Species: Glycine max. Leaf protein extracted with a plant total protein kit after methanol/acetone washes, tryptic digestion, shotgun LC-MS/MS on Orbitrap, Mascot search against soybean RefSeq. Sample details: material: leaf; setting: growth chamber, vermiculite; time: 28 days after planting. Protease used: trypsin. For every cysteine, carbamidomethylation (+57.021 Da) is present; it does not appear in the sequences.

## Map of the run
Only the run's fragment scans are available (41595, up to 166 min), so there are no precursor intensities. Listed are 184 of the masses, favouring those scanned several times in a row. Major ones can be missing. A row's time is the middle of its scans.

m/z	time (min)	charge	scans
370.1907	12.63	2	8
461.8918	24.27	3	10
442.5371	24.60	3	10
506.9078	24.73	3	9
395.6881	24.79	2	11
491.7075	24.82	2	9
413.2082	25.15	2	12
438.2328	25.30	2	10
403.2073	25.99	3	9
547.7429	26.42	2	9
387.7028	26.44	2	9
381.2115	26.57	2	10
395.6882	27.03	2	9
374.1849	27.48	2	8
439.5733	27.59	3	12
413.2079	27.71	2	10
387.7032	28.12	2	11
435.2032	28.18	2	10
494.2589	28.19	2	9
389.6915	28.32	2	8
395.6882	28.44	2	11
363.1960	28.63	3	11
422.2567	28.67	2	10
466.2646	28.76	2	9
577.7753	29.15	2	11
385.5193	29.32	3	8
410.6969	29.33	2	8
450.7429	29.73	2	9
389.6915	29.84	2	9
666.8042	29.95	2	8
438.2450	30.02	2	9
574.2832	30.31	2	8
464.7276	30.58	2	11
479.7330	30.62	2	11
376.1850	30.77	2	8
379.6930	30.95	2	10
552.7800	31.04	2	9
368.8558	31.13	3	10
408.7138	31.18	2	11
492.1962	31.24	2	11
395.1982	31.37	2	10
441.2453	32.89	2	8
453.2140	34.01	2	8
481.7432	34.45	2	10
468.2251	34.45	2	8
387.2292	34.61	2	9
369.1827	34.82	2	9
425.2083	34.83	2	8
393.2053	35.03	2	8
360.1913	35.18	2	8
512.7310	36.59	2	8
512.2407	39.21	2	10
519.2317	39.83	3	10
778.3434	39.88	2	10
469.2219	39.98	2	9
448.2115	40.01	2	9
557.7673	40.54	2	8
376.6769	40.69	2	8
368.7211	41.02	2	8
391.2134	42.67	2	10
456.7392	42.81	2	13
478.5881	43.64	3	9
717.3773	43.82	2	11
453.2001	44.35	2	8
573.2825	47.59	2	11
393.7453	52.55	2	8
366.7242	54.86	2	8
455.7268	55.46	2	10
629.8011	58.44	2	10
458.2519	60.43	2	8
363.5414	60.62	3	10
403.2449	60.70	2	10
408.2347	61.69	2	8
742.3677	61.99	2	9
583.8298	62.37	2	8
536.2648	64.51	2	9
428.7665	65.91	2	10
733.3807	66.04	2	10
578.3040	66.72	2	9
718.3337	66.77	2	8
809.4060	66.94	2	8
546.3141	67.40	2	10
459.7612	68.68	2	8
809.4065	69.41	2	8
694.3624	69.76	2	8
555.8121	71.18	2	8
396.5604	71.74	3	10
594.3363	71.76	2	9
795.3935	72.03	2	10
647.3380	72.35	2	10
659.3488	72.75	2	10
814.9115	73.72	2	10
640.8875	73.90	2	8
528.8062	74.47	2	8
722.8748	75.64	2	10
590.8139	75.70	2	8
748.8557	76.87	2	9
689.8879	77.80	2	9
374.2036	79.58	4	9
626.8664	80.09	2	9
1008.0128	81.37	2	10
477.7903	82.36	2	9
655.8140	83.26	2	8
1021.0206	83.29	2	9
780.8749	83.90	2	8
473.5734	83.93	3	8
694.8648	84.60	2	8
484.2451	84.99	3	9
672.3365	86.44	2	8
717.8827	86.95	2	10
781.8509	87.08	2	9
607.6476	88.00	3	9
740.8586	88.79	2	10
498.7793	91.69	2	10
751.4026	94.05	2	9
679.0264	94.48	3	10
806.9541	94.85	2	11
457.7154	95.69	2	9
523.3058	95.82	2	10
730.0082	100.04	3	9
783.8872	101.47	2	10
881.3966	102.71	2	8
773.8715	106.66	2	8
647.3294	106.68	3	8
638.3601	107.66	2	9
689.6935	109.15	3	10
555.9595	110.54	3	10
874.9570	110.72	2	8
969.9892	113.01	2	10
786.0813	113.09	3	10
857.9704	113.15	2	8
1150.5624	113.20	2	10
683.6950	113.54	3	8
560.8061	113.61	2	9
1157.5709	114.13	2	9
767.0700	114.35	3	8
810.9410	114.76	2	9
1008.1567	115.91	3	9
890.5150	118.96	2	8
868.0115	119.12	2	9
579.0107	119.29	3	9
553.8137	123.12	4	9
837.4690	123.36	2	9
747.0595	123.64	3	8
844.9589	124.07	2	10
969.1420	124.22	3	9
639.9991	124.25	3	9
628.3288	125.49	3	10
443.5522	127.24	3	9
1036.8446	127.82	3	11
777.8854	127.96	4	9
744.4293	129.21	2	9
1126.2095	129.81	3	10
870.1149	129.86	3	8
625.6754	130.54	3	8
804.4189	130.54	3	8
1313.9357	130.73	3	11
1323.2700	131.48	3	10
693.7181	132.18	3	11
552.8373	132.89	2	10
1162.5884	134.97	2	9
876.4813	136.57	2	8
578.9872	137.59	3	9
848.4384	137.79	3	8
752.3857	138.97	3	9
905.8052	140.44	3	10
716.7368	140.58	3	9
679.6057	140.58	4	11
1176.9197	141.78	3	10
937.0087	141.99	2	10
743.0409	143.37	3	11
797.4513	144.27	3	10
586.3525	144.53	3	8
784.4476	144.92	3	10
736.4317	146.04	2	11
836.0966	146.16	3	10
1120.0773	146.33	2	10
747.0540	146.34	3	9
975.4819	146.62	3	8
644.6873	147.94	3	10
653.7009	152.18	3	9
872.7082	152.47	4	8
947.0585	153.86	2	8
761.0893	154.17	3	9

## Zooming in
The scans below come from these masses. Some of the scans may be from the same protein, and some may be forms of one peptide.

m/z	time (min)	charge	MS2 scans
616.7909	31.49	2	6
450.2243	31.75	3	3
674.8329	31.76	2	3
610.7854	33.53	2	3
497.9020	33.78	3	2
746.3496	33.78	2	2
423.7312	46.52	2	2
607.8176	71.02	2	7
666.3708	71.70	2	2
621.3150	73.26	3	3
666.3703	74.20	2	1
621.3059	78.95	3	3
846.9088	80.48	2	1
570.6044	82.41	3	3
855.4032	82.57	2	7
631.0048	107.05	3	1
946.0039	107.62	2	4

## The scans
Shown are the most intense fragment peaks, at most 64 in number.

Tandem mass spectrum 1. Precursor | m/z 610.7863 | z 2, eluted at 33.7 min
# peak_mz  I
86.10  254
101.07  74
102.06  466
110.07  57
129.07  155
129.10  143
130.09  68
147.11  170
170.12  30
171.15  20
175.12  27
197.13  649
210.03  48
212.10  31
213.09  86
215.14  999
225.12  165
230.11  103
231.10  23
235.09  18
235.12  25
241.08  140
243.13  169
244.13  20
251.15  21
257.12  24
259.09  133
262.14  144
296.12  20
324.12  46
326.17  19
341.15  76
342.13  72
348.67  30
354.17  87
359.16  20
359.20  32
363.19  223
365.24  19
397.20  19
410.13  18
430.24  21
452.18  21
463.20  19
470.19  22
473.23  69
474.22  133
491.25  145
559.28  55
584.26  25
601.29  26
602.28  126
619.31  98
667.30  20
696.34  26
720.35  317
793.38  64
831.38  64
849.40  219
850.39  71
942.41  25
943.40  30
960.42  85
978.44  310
Peak assignments: immonium L/I 86.10; immonium Q 101.07; a1 102.06; y1-H2O 129.10; y1-NH3 130.09; y1 147.11; internal TQ-H2O 212.10; internal ET-H2O 213.09; a2 215.14; b2-H2O 225.12; internal TQ 230.11; internal ET 231.10; internal EE-H2O 241.08; b2 243.13; internal QQ 257.12; internal EE 259.09; y2 262.14; internal ETQ-H2O 341.15; b3-H2O 354.17; internal ETQ 359.16; y3 363.19; y4-H2O 473.23; y4-NH3 474.22; y4 491.25; b5-H2O 584.26; y5-H2O 601.29; y5 619.31; y6 720.35; y7-H2O 831.38; y7 849.40; b8-NH3 942.41; y8 978.44
Best hit: EIEETQQTDK
Assignment confidence: 0.99

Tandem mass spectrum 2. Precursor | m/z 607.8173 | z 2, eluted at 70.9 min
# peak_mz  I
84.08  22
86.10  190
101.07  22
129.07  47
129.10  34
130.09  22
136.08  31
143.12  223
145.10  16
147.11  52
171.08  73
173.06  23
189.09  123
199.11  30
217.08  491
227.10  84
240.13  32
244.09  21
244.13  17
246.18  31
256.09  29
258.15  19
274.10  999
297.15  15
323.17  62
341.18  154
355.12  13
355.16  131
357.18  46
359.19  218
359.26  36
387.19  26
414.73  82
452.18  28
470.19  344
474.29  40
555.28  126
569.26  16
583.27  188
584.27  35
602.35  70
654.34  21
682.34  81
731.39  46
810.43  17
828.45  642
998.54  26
Peak assignments: immonium K-NH3 84.08; immonium L/I 86.10; immonium Q 101.07; y1-H2O 129.10; y1-NH3 130.09; y1 147.11; internal DG 173.06; a2 189.09; internal PE-CO 199.11; b2 217.08; internal PE 227.10; internal QD 244.09; y2 246.18; b3-H2O 256.09; b3 274.10; internal PEQ 355.16; internal QDI 357.18; a4 359.19; b4 387.19; y7(2+) 414.73; internal PEQD 470.19; y4 474.29; internal PEQDI 583.27; y5 602.35; internal PEQDIV 682.34; y6 731.39; y7-H2O 810.43; y7 828.45; y9 998.54
Best hit: TDGIPEQDIVK
Assignment confidence: 0.99

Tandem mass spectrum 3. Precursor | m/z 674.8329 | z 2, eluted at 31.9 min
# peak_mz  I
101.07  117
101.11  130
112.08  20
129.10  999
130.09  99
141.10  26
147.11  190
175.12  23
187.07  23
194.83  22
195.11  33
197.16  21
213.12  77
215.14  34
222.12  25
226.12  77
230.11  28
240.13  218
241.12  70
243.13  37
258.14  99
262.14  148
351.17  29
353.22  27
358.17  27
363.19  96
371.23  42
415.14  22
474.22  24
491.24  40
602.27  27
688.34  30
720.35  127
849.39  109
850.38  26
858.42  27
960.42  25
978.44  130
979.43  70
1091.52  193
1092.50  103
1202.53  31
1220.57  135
Against scan 1, this peptide measures about 128.09 Da heavier. Shared peaks include that scan's y1, y2, y3, y4, y6, y7 and y8. Shifted by that mass: that scan's b2 to 371.23 (b3 here).
Peak assignments: immonium Q 101.07; a1 101.11; y1-H2O 129.10; y1-NH3 130.09; y1 147.11; internal EI-CO 215.14; internal TQ 230.11; b2-H2O 240.13; b2-NH3 241.12; internal EI 243.13; b2 258.14; y2 262.14; b3-H2O 353.22; internal TQQ 358.17; y3 363.19; b3 371.23; y4-NH3 474.22; y4 491.24; y5-NH3 602.27; y6 720.35; y7 849.39; b7 858.42; y8-H2O 960.42; y8 978.44; y9 1091.52; y10 1220.57
Best hit: KEIEETQQTDK
Assignment confidence: 0.99

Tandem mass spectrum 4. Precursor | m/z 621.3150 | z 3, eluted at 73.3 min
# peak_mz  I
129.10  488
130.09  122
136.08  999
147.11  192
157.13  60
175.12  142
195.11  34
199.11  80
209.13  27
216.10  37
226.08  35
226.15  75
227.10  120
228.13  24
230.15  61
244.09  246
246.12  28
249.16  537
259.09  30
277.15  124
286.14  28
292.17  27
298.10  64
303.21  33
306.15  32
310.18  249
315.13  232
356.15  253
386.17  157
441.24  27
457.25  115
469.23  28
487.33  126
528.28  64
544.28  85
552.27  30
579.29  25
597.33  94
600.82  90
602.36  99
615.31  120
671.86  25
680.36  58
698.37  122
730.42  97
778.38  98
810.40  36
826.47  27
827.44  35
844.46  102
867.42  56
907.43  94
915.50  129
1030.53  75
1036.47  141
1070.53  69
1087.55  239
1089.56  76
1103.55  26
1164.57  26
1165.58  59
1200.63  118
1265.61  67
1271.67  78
Peak assignments: immonium Y 136.08; y1 175.12; internal NE-CO 216.10; internal NE-H2O 226.08; internal LN 228.13; internal NE 244.09; a2 249.16; b2 277.15; internal LGD 286.14; y2 303.21; internal NEA 315.13; internal NEAA 386.17; y4 487.33; y10(2+) 544.28; y11(2+) 600.82; y5 602.36; prec-H2O(3+) 615.31; y13(2+) 671.86; y6 730.42; y7-NH3 827.44; y7 844.46; y8 915.50; y9 1030.53; y10-NH3 1070.53; y10 1087.55; y11 1200.63; y12 1271.67
Best hit: YLNEAALGDANQDAIKR
Assignment confidence: 0.90
Probably co-isolated: KPEEITKEEYSAFYK (3+), giving y1 147.11; b2 226.15; y2 310.18; y3 457.25; y4 528.28; b5 597.33; b6 698.37; y6 778.38; b7 826.47; y7 907.43; y10 1265.61

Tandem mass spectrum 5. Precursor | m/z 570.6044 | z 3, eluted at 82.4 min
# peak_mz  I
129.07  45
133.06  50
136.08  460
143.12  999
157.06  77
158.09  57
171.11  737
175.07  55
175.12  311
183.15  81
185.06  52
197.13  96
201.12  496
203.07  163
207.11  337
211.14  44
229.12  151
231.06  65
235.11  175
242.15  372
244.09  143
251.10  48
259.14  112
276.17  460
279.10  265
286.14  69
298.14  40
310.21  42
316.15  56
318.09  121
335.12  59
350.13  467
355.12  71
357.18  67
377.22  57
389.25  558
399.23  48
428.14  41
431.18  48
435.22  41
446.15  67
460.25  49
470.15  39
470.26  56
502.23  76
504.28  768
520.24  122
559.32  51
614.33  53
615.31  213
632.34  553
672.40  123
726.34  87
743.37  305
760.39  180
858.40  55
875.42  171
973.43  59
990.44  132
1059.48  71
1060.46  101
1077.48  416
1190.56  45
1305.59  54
Peak assignments: immonium Y 136.08; a2 143.12; y1-NH3 158.09; b2 171.11; internal SD-CO 175.07; y1 175.12; internal SD-H2O 185.06; internal IS 201.12; internal SD 203.07; internal AY-CO 207.11; internal DI 229.12; internal DD 231.06; internal AY 235.11; b3 242.15; internal DQ 244.09; internal YD-CO 251.10; y2-NH3 259.14; y2 276.17; internal YD 279.10; internal DIS-H2O 298.14; internal DIS 316.15; internal SDD 318.09; internal AYD 350.13; internal QDI 357.18; y3 389.25; internal DISD 431.18; internal SDDQ 446.15; b5-H2O 502.23; y4 504.28; b5 520.24; y5-H2O 614.33; b6-H2O 615.31; y5 632.34; y6-NH3 743.37; y6 760.39; y7-NH3 858.40; y7 875.42; y8-NH3 973.43; y8 990.44; b10-H2O 1060.46; y9 1077.48; y10 1190.56; y11 1305.59
Best hit: GLAYDISDDQQDITR
Assignment confidence: 0.99

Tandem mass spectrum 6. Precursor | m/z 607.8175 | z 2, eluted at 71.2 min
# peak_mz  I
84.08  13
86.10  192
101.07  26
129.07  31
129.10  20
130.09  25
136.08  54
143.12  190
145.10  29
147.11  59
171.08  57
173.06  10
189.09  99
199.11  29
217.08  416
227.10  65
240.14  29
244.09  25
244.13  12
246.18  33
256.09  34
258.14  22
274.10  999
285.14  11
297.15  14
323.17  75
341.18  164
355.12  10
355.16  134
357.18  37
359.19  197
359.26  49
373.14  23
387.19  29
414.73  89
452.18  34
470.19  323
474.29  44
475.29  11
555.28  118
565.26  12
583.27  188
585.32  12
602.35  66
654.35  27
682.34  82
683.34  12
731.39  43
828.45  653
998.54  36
Same precursor as scan 2 and at about the same time. Shared peaks include that scan's b4, y1, y2, y4, y5, y6, y7 and y7(2+).
Peak assignments: immonium K-NH3 84.08; immonium L/I 86.10; immonium Q 101.07; y1-H2O 129.10; y1-NH3 130.09; y1 147.11; internal DG 173.06; a2 189.09; internal PE-CO 199.11; b2 217.08; internal PE 227.10; internal QD 244.09; y2 246.18; b3-H2O 256.09; b3 274.10; internal EQD-H2O 355.12; internal PEQ 355.16; internal QDI 357.18; a4 359.19; y3 359.26; internal EQD 373.14; b4 387.19; y7(2+) 414.73; internal PEQD 470.19; y4 474.29; internal PEQDI 583.27; y5-NH3 585.32; y5 602.35; internal PEQDIV 682.34; y6 731.39; y7 828.45
Best hit: TDGIPEQDIVK
Assignment confidence: 0.99

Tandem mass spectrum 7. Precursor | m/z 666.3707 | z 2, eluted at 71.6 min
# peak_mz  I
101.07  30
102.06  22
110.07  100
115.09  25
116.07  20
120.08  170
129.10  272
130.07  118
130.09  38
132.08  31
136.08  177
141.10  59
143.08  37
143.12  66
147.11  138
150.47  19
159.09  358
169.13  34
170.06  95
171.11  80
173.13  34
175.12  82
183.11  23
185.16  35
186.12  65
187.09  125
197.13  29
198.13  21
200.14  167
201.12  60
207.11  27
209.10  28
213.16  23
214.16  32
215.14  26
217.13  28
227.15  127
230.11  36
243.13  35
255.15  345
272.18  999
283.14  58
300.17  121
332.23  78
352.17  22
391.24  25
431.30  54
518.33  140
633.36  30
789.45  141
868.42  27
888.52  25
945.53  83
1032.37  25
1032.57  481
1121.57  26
Peak assignments: y1-H2O 129.10; y1-NH3 130.09; y1 147.11; immonium W 159.09; internal IS-CO 173.13; internal IS-H2O 183.11; internal GK 186.12; internal IS 201.12; a2 272.18; b2 300.17; y3 332.23; y4 431.30; y5 518.33; y6 633.36; y8 789.45; y9 888.52; y10 945.53; y11 1032.57
Best hit: WISGVGVDSVGKK
Assignment confidence: 0.99

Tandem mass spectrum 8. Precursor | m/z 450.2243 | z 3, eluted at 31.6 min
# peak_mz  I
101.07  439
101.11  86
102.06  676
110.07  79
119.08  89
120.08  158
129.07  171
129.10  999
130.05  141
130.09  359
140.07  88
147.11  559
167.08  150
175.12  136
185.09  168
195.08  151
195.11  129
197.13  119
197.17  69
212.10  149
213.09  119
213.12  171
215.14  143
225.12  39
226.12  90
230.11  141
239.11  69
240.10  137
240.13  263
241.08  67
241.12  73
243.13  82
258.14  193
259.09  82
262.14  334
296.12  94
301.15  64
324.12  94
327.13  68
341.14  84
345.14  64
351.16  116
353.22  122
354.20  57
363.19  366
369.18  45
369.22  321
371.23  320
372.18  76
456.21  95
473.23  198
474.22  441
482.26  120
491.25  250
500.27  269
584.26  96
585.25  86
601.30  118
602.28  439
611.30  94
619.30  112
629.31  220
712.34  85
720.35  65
The same neutral mass as scan 3, in a different charge state and at about the same time. Recurring here: scan 3's b2, b3, y1, y2, y3, y4 and y6.
Peak assignments: immonium Q 101.07; a1 101.11; immonium E 102.06; y1-H2O 129.10; y1-NH3 130.09; y1 147.11; internal TQ-H2O 212.10; internal EI-CO 215.14; internal EI-H2O 225.12; internal TQ 230.11; b2-H2O 240.13; internal EE-H2O 241.08; b2-NH3 241.12; internal EI 243.13; b2 258.14; internal EE 259.09; y2 262.14; y5-H2O(2+) 301.15; internal QTD-H2O 327.13; internal QTD 345.14; b3-H2O 353.22; b3-NH3 354.20; y3 363.19; b3 371.23; internal EIE 372.18; y4-H2O 473.23; y4-NH3 474.22; b4-H2O 482.26; y4 491.25; b4 500.27; y5-NH3 602.28; b5-H2O 611.30; y5 619.30; b5 629.31; y6 720.35
Best hit: KEIEETQQTDK
Assignment confidence: 0.99

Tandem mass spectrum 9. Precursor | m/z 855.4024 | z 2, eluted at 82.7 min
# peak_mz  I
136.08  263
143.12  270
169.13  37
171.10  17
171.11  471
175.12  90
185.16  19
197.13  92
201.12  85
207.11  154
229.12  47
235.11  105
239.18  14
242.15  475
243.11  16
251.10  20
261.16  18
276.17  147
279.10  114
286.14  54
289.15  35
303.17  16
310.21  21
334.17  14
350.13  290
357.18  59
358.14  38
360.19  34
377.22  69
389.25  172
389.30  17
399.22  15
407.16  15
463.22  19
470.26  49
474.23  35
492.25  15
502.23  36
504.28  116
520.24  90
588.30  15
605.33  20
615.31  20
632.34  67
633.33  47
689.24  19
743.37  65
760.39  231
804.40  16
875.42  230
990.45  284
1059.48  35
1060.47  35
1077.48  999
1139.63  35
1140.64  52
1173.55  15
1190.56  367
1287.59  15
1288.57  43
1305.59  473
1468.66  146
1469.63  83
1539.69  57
Same neutral mass as scan 5, at another charge and at about the same time. The peaks in common include scan 5's y4, y5, y6, y7, y8, y9, y10 and y11.
Peak assignments: immonium Y 136.08; a2 143.12; b2 171.11; y1 175.12; internal IS 201.12; internal AY-CO 207.11; internal DI 229.12; internal AY 235.11; b3 242.15; internal YD-CO 251.10; y2 276.17; internal YD 279.10; internal AYD 350.13; internal QDI 357.18; y3 389.25; internal LAYD 463.22; a5 492.25; b5-H2O 502.23; y4 504.28; b5 520.24; b6-H2O 615.31; y5 632.34; y6-NH3 743.37; y6 760.39; y7 875.42; y8 990.45; y9-H2O 1059.48; y9 1077.48; y10-NH3 1173.55; y10 1190.56; y11-H2O 1287.59; y11-NH3 1288.57; y11 1305.59; y12 1468.66; y13 1539.69
Best hit: GLAYDISDDQQDITR
Assignment confidence: 0.99

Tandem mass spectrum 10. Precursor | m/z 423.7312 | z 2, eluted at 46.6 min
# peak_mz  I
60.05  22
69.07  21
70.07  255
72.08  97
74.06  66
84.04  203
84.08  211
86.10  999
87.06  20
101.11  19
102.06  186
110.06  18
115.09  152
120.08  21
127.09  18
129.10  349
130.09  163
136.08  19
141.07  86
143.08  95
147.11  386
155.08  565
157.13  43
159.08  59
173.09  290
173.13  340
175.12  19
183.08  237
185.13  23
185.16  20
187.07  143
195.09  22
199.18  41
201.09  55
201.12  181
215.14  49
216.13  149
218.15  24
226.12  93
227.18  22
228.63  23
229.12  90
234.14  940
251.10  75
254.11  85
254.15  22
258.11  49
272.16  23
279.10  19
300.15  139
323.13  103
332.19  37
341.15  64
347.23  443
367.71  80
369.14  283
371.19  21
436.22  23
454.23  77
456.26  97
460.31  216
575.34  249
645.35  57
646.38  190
Peak assignments: immonium S 60.05; immonium E-H2O 84.04; immonium K-NH3 84.08; immonium L/I 86.10; immonium K 101.11; a1 102.06; internal AA-CO 115.09; y1-H2O 129.10; y1-NH3 130.09; internal AA 143.08; y1 147.11; internal AD-CO 159.08; a2 173.09; internal IS-CO 173.13; b2-H2O 183.08; internal AD 187.07; internal II-CO 199.18; b2 201.09; internal IS 201.12; y2-H2O 216.13; internal II 227.18; internal DI 229.12; y2 234.14; b3-H2O 254.11; internal AAD 258.11; internal ADI 300.15; y3 347.23; b4-H2O 369.14; internal AADI 371.19; y4 460.31; y5 575.34; y6 646.38
Best hit: EAADIISK
Assignment confidence: 0.99

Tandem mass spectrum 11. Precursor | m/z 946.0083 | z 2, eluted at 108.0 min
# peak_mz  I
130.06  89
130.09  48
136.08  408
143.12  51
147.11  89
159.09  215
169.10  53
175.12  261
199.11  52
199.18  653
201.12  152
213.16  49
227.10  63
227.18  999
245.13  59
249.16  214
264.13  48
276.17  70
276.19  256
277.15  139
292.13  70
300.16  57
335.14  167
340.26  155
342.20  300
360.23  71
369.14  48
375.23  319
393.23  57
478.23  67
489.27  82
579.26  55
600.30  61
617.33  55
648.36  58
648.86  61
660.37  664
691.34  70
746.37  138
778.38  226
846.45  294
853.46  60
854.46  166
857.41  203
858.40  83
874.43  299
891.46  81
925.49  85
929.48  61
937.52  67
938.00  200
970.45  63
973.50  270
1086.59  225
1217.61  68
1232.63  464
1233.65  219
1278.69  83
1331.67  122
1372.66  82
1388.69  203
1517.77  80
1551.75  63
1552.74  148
Peak assignments: y1-NH3 130.09; immonium Y 136.08; y1 147.11; a2 199.18; internal LV 213.16; b2 227.18; internal LY-CO 249.16; internal LY 277.15; internal YGN 335.14; b3 340.26; y3 360.23; y4 489.27; y5-NH3 600.30; y5 617.33; y6 746.37; y7-NH3 857.41; y7 874.43; y8 973.50; y9 1086.59; y10 1217.61; y11 1331.67; y12 1388.69; y13 1551.75
Best hit: LLLYGNMLVQEQENVK
Assignment confidence: 0.90

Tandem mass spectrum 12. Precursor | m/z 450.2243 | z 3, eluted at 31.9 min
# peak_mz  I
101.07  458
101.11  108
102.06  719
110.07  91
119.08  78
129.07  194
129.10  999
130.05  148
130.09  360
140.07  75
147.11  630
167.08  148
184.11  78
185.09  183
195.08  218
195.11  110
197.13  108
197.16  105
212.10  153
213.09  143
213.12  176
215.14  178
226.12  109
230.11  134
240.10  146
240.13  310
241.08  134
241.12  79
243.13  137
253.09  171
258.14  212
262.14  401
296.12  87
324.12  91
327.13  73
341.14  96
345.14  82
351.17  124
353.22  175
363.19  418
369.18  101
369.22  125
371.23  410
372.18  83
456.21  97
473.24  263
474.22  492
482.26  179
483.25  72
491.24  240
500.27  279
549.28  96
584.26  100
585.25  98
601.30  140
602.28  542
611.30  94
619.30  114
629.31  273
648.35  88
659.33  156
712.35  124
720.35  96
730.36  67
The same precursor as scan 8 and at about the same time. The peaks in common include that scan's b4, b5, y1, y2, y3, y4, y5 and y6.
Peak assignments: immonium Q 101.07; a1 101.11; immonium E 102.06; y1-H2O 129.10; y1-NH3 130.09; y1 147.11; internal TQ-H2O 212.10; internal EI-CO 215.14; internal TQ 230.11; b2-H2O 240.13; b2-NH3 241.12; internal EI 243.13; b2 258.14; y2 262.14; internal QTD-H2O 327.13; internal QTD 345.14; b3-H2O 353.22; y3 363.19; b3 371.23; internal EIE 372.18; y4-H2O 473.24; y4-NH3 474.22; b4-H2O 482.26; y4 491.24; b4 500.27; y5-H2O 601.30; y5-NH3 602.28; b5-H2O 611.30; y5 619.30; b5 629.31; b6-H2O 712.35; y6 720.35; b6 730.36
Best hit: KEIEETQQTDK
Assignment confidence: 0.99

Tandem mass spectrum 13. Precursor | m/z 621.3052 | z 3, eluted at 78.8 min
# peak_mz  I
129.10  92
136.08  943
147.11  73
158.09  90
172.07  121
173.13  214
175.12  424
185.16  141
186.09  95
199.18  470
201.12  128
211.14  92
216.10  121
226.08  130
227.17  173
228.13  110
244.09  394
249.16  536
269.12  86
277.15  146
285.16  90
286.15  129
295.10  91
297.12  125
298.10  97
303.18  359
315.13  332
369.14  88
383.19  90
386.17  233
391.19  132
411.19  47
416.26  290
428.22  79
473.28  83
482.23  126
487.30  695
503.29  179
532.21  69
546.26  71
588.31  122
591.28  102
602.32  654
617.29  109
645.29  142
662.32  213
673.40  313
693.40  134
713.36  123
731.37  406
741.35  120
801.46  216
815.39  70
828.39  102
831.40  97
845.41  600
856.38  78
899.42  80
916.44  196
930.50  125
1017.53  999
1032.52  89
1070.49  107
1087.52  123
Peak assignments: immonium Y 136.08; y1-NH3 158.09; internal GN 172.07; y1 175.12; internal NA 186.09; internal NE-CO 216.10; internal NE-H2O 226.08; internal LN 228.13; internal NE 244.09; a2 249.16; b2 277.15; internal LGN 285.16; y2-NH3 286.15; internal NEA-H2O 297.12; y2 303.18; internal NEA 315.13; internal NEAA 386.17; b3 391.19; y3 416.26; internal LNEA 428.22; y4 487.30; b5 591.28; y5 602.32; b6-NH3 645.29; b6 662.32; y6-H2O 713.36; y6 731.37; b8-NH3 815.39; y7-NH3 828.39; y7 845.41; y8-NH3 899.42; y8 916.44; y10-NH3 1070.49; y10 1087.52
Best hit: YLNEAALGNANEDAIQR
Assignment confidence: 0.99

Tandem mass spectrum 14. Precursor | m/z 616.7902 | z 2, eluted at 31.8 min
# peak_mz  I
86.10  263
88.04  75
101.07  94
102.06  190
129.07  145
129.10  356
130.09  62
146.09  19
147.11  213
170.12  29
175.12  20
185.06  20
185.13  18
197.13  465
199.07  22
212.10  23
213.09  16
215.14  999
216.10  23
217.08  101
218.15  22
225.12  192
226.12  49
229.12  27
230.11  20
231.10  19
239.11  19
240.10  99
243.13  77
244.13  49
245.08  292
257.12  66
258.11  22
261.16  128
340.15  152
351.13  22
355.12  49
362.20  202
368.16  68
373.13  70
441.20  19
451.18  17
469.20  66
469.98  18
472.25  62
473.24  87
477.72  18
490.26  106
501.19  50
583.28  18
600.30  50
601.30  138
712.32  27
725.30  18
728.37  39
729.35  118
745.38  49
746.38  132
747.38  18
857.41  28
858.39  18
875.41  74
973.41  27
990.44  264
Peak assignments: immonium L/I 86.10; immonium D 88.04; immonium Q 101.07; a1 102.06; y1-H2O 129.10; y1-NH3 130.09; y1 147.11; internal QT-H2O 212.10; a2 215.14; internal TN 216.10; internal DE-CO 217.08; b2-H2O 225.12; internal ID 229.12; internal QT 230.11; internal EQ-H2O 240.10; b2 243.13; y2-NH3 244.13; internal DE 245.08; internal QQ 257.12; internal EQ 258.11; y2 261.16; b3-H2O 340.15; internal DEQ-H2O 355.12; y3 362.20; internal DEQ 373.13; b4-H2O 469.20; y4-H2O 472.25; y4-NH3 473.24; y4 490.26; internal DEQQ 501.19; y5-H2O 600.30; y5-NH3 601.30; b6-H2O 725.30; y6-H2O 728.37; y6-NH3 729.35; y6 746.38; y7-H2O 857.41; y7-NH3 858.39; y7 875.41; y8-NH3 973.41; y8 990.44
Best hit: EIDEQQQTNK
Assignment confidence: 0.99

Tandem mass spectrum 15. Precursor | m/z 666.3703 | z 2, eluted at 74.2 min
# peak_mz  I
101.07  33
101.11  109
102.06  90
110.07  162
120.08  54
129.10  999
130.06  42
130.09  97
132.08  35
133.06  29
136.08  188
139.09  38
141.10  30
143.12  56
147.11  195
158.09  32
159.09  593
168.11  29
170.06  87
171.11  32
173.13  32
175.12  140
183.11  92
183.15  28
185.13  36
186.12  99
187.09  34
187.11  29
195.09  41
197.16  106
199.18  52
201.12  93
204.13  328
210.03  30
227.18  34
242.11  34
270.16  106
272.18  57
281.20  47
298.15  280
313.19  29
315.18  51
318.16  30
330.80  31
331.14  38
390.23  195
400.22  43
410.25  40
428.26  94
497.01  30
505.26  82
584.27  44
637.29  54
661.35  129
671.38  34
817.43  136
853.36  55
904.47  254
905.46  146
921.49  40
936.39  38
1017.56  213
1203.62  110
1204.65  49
Peak assignments: a1 101.11; y1-H2O 129.10; y1-NH3 130.09; y1 147.11; immonium W 159.09; internal IS-CO 173.13; internal IS-H2O 183.11; y2-H2O 186.12; y2-NH3 187.11; internal IS 201.12; y2 204.13; b2-NH3 298.15; internal GVGV 313.19; b2 315.18; y4 390.23; y9-H2O(2+) 400.22; b3-H2O 410.25; b3 428.26; y5 505.26; y7 661.35; b6 671.38; y9 817.43; y10 904.47; y11 1017.56; y12 1203.62
Best hit: KWISGVGVDSVGK
Assignment confidence: 0.99

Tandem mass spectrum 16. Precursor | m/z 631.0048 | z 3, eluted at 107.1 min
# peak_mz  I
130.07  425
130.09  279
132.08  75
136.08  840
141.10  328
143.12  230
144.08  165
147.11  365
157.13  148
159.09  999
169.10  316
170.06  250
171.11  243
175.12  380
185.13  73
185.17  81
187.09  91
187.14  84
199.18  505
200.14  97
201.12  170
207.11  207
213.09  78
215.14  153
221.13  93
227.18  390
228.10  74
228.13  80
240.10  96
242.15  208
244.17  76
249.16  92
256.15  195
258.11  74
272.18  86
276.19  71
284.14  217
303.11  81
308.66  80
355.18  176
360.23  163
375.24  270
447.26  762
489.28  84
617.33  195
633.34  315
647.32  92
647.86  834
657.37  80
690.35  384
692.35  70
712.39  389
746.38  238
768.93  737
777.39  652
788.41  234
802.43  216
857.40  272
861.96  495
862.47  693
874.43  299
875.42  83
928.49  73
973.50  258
The same neutral mass as scan 11, in a different charge state. Shared peaks include that scan's b2, y1, y3, y4, y5, y6, y7 and y8.
Peak assignments: y1-NH3 130.09; immonium Y 136.08; y1 147.11; a2 199.18; b2 227.18; y3 360.23; y4 489.28; y5 617.33; b6-NH3 657.37; y6 746.38; b7-NH3 788.41; y7-NH3 857.40; y7 874.43; y8 973.50
Best hit: LLLYGNMLVQEQENVK
Assignment confidence: 0.99

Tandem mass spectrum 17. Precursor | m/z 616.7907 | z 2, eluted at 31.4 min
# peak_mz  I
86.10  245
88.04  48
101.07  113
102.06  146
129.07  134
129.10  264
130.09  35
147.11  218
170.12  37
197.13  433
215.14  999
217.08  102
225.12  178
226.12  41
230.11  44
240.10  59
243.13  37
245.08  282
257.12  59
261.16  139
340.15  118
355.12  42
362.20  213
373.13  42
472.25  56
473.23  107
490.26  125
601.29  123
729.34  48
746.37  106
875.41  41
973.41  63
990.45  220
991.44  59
The same precursor as scan 14 and at about the same time. Recurring here: scan 14's b2, y1, y2, y3, y4, y6, y7 and y8.
Peak assignments: immonium L/I 86.10; immonium D 88.04; immonium Q 101.07; a1 102.06; y1-H2O 129.10; y1-NH3 130.09; y1 147.11; a2 215.14; internal DE-CO 217.08; b2-H2O 225.12; internal QT 230.11; b2 243.13; internal DE 245.08; internal QQ 257.12; y2 261.16; b3-H2O 340.15; internal DEQ-H2O 355.12; y3 362.20; internal DEQ 373.13; y4-H2O 472.25; y4-NH3 473.23; y4 490.26; y5-NH3 601.29; y6-NH3 729.34; y6 746.37; y7 875.41; y8-NH3 973.41; y8 990.45
Best hit: EIDEQQQTNK
Assignment confidence: 0.99

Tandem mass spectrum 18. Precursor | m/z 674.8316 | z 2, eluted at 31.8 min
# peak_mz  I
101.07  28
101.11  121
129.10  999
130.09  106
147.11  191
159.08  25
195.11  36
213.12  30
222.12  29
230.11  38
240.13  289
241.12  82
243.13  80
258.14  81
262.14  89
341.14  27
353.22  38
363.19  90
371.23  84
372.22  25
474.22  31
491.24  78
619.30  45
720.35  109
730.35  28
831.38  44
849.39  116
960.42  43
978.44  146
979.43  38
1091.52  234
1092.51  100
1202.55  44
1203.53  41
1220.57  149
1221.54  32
Same neutral mass as scan 8, at another charge and at about the same time. Shared peaks include that scan's b2, b3, y1, y2, y3, y4, y5 and y6.
Peak assignments: immonium Q 101.07; a1 101.11; y1-H2O 129.10; y1-NH3 130.09; y1 147.11; internal TQ 230.11; b2-H2O 240.13; b2-NH3 241.12; internal EI 243.13; b2 258.14; y2 262.14; b3-H2O 353.22; y3 363.19; b3 371.23; y4-NH3 474.22; y4 491.24; y5 619.30; y6 720.35; y7-H2O 831.38; y7 849.39; y8-H2O 960.42; y8 978.44; y9 1091.52; b10 1202.55; y10-NH3 1203.53; y10 1220.57
Best hit: KEIEETQQTDK
Assignment confidence: 0.99

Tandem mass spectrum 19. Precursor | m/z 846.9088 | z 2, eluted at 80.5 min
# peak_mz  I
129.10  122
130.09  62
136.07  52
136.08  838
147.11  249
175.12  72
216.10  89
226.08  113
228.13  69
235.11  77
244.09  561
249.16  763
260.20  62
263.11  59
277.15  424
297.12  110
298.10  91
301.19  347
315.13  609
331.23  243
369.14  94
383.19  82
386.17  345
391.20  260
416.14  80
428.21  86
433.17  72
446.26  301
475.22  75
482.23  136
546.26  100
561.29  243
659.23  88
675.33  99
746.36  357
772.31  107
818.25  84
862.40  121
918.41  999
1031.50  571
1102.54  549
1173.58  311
Peak assignments: y1-H2O 129.10; y1-NH3 130.09; immonium Y 136.08; y1 147.11; internal NE-CO 216.10; internal NE-H2O 226.08; internal LN 228.13; internal NE 244.09; a2 249.16; y2 260.20; b2 277.15; internal NEA-H2O 297.12; internal NEA 315.13; y3 331.23; internal NEAA 386.17; b3 391.20; internal DAND 416.14; internal LNEA 428.21; y4 446.26; y5 561.29; y6 675.33; y7 746.36; y9 918.41; y10 1031.50; y11 1102.54; y12 1173.58
Best hit: YLNEAALGDANDDAIK
Assignment confidence: 0.99

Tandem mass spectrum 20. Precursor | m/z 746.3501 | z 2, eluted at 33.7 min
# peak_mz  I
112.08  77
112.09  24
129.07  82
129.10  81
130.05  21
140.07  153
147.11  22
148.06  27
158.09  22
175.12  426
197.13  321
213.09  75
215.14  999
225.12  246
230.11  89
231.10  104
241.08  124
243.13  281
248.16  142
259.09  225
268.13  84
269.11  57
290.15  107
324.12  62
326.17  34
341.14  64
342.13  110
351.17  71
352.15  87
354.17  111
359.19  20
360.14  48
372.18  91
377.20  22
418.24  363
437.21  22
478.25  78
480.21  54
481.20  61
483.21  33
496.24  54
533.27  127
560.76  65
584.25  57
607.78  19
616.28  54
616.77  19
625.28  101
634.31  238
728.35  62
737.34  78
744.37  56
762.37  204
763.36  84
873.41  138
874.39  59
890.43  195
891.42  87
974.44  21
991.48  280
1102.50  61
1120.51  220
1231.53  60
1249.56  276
Relative to scan 1, the neutral mass is about 271.13 Da heavier. Shared peaks include scan 1's b2. Moved by the same mass: scan 1's y1 to 418.24 (y3 here), y2 to 533.27 (y4 here), y3 to 634.31 (y5 here), y4 to 762.37 (y6 here), y5 to 890.43 (y7 here).
Peak assignments: immonium R-NH3 112.09; y1-NH3 158.09; y1 175.12; internal ET-H2O 213.09; a2 215.14; b2-H2O 225.12; internal TQ 230.11; internal ET 231.10; internal EE-H2O 241.08; b2 243.13; internal EE 259.09; y2 290.15; internal EET-H2O 342.13; b3-H2O 354.17; internal EET 360.14; b3 372.18; y3 418.24; y7-NH3(2+) 437.21; b4-H2O 483.21; y8(2+) 496.24; y4 533.27; y9(2+) 560.76; b5-H2O 584.25; y10-H2O(2+) 616.28; y10-NH3(2+) 616.77; y10(2+) 625.28; y5 634.31; prec-H2O(2+) 737.34; y6-H2O 744.37; y6 762.37; y7-NH3 873.41; y7 890.43; y8-NH3 974.44; y8 991.48; y9-H2O 1102.50; y9 1120.51; y10 1249.56
Best hit: EIEETQQTDKDR
Assignment confidence: 0.99

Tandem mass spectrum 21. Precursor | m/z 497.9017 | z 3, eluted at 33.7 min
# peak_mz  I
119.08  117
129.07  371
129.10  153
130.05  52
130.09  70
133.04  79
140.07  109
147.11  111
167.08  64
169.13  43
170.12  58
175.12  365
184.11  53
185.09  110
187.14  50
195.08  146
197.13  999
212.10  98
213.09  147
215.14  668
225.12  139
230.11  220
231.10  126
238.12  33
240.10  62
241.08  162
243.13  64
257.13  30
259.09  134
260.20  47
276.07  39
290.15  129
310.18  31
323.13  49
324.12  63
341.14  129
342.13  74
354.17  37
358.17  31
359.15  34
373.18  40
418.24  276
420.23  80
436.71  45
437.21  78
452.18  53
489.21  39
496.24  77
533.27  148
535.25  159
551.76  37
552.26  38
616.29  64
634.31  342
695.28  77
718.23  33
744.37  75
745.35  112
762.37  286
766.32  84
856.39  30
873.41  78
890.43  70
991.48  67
Same neutral mass as scan 20, at another charge and at about the same time. Shared peaks include that scan's y2, y3, y4, y5, y6, y7, y8 and y8(2+).
Peak assignments: y1 175.12; internal TQ-H2O 212.10; internal ET-H2O 213.09; a2 215.14; b2-H2O 225.12; internal TQ 230.11; internal ET 231.10; internal EE-H2O 241.08; b2 243.13; internal QQ 257.13; internal EE 259.09; y2 290.15; internal ETQ-H2O 341.14; b3-H2O 354.17; internal TQQ 358.17; internal ETQ 359.15; y6-NH3(2+) 373.18; y3 418.24; y7-H2O(2+) 436.71; y7-NH3(2+) 437.21; y8(2+) 496.24; y4 533.27; y9-H2O(2+) 551.76; y9-H2O(2+) 13C 552.26; y5 634.31; y6-H2O 744.37; y6-NH3 745.35; y6 762.37; y7-NH3 873.41; y7 890.43; y8 991.48
Best hit: EIEETQQTDKDR
Assignment confidence: 0.99

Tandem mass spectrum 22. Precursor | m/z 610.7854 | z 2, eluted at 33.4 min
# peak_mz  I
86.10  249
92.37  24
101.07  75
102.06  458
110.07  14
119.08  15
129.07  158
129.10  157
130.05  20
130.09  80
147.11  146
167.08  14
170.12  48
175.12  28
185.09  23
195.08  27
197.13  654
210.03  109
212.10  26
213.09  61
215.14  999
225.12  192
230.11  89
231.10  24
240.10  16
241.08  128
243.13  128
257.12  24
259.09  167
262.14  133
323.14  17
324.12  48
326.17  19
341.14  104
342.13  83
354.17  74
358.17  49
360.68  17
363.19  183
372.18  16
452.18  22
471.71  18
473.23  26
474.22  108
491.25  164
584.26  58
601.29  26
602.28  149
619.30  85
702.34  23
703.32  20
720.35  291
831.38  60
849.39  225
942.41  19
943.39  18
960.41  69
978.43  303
The same precursor as scan 1 and at about the same time. Recurring here: scan 1's y1, y2, y3, y4, y5, y6, y7 and y8.
Peak assignments: immonium L/I 86.10; immonium Q 101.07; a1 102.06; y1-H2O 129.10; y1-NH3 130.09; y1 147.11; internal TQ-H2O 212.10; internal ET-H2O 213.09; a2 215.14; b2-H2O 225.12; internal TQ 230.11; internal ET 231.10; internal EE-H2O 241.08; b2 243.13; internal QQ 257.12; internal EE 259.09; y2 262.14; b3-H2O 354.17; internal TQQ 358.17; y6(2+) 360.68; y3 363.19; b3 372.18; y4-H2O 473.23; y4-NH3 474.22; y4 491.25; y5-H2O 601.29; y5 619.30; y6-H2O 702.34; y6-NH3 703.32; y6 720.35; y7-H2O 831.38; y7 849.39; b8-NH3 942.41; y8 978.43
Best hit: EIEETQQTDK
Assignment confidence: 0.99

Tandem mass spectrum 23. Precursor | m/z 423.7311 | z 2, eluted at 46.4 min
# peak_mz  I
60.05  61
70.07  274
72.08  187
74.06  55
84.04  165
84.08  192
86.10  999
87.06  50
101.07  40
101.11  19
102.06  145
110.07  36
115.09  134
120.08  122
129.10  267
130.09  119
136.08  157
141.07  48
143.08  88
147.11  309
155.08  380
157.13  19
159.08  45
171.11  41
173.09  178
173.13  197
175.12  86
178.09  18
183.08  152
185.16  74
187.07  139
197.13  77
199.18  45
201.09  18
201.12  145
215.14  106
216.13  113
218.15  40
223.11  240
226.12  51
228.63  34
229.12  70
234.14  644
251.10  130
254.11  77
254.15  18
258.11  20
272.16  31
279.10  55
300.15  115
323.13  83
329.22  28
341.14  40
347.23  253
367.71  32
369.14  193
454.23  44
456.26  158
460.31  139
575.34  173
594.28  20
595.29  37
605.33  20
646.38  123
The same precursor as scan 10 and at about the same time. Shared peaks include scan 10's b2, y1, y2, y3, y4, y5 and y6.
Peak assignments: immonium S 60.05; immonium E-H2O 84.04; immonium K-NH3 84.08; immonium L/I 86.10; immonium K 101.11; a1 102.06; internal AA-CO 115.09; y1-H2O 129.10; y1-NH3 130.09; internal AA 143.08; y1 147.11; internal AD-CO 159.08; a2 173.09; internal IS-CO 173.13; b2-H2O 183.08; internal AD 187.07; b2 201.09; internal IS 201.12; y2-H2O 216.13; internal DI 229.12; y2 234.14; b3-H2O 254.11; internal AAD 258.11; internal ADI 300.15; y3-H2O 329.22; y3 347.23; b4-H2O 369.14; y4 460.31; y5 575.34; y6 646.38
Best hit: EAADIISK
Assignment confidence: 0.99

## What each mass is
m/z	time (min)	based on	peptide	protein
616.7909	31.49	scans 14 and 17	EIDEQQQTNK	a variant or close relative of RCA11
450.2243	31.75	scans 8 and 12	KEIEETQQTDK	RCA11
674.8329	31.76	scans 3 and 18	KEIEETQQTDK	RCA11
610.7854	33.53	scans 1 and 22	EIEETQQTDK	RCA11
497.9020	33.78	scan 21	EIEETQQTDKDR	RCA11
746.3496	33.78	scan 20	EIEETQQTDKDR	RCA11
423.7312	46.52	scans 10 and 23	EAADIISK	a variant or close relative of RCA11
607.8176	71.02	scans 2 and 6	TDGIPEQDIVK	a variant or close relative of RCA11
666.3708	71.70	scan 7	WISGVGVDSVGKK	a variant or close relative of RCA11
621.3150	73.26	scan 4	YLNEAALGDANQDAIKR	a variant or close relative of RCA11
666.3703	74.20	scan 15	KWISGVGVDSVGK	a variant or close relative of RCA11
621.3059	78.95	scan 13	YLNEAALGNANEDAIQR	a variant or close relative of RCA11
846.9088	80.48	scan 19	YLNEAALGDANDDAIK	a variant or close relative of RCA11
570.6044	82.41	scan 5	GLAYDISDDQQDITR	RCA11
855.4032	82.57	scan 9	GLAYDISDDQQDITR	RCA11
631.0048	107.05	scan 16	LLLYGNMLVQEQENVK	a variant or close relative of RCA11
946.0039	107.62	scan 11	LLLYGNMLVQEQENVK	a variant or close relative of RCA11

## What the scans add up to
- Scans 1, 2, 3, 4, 5, 6, 7, 8, 9, 10, 11, 12, 13, 14, 15, 16, 17, 18, 19, 20, 21, 22 and 23: 13 peptides of Ribulose bisphosphate carboxylase/oxygenase activase, chloroplastic (RCA11, D4N5G3) or of its close relatives.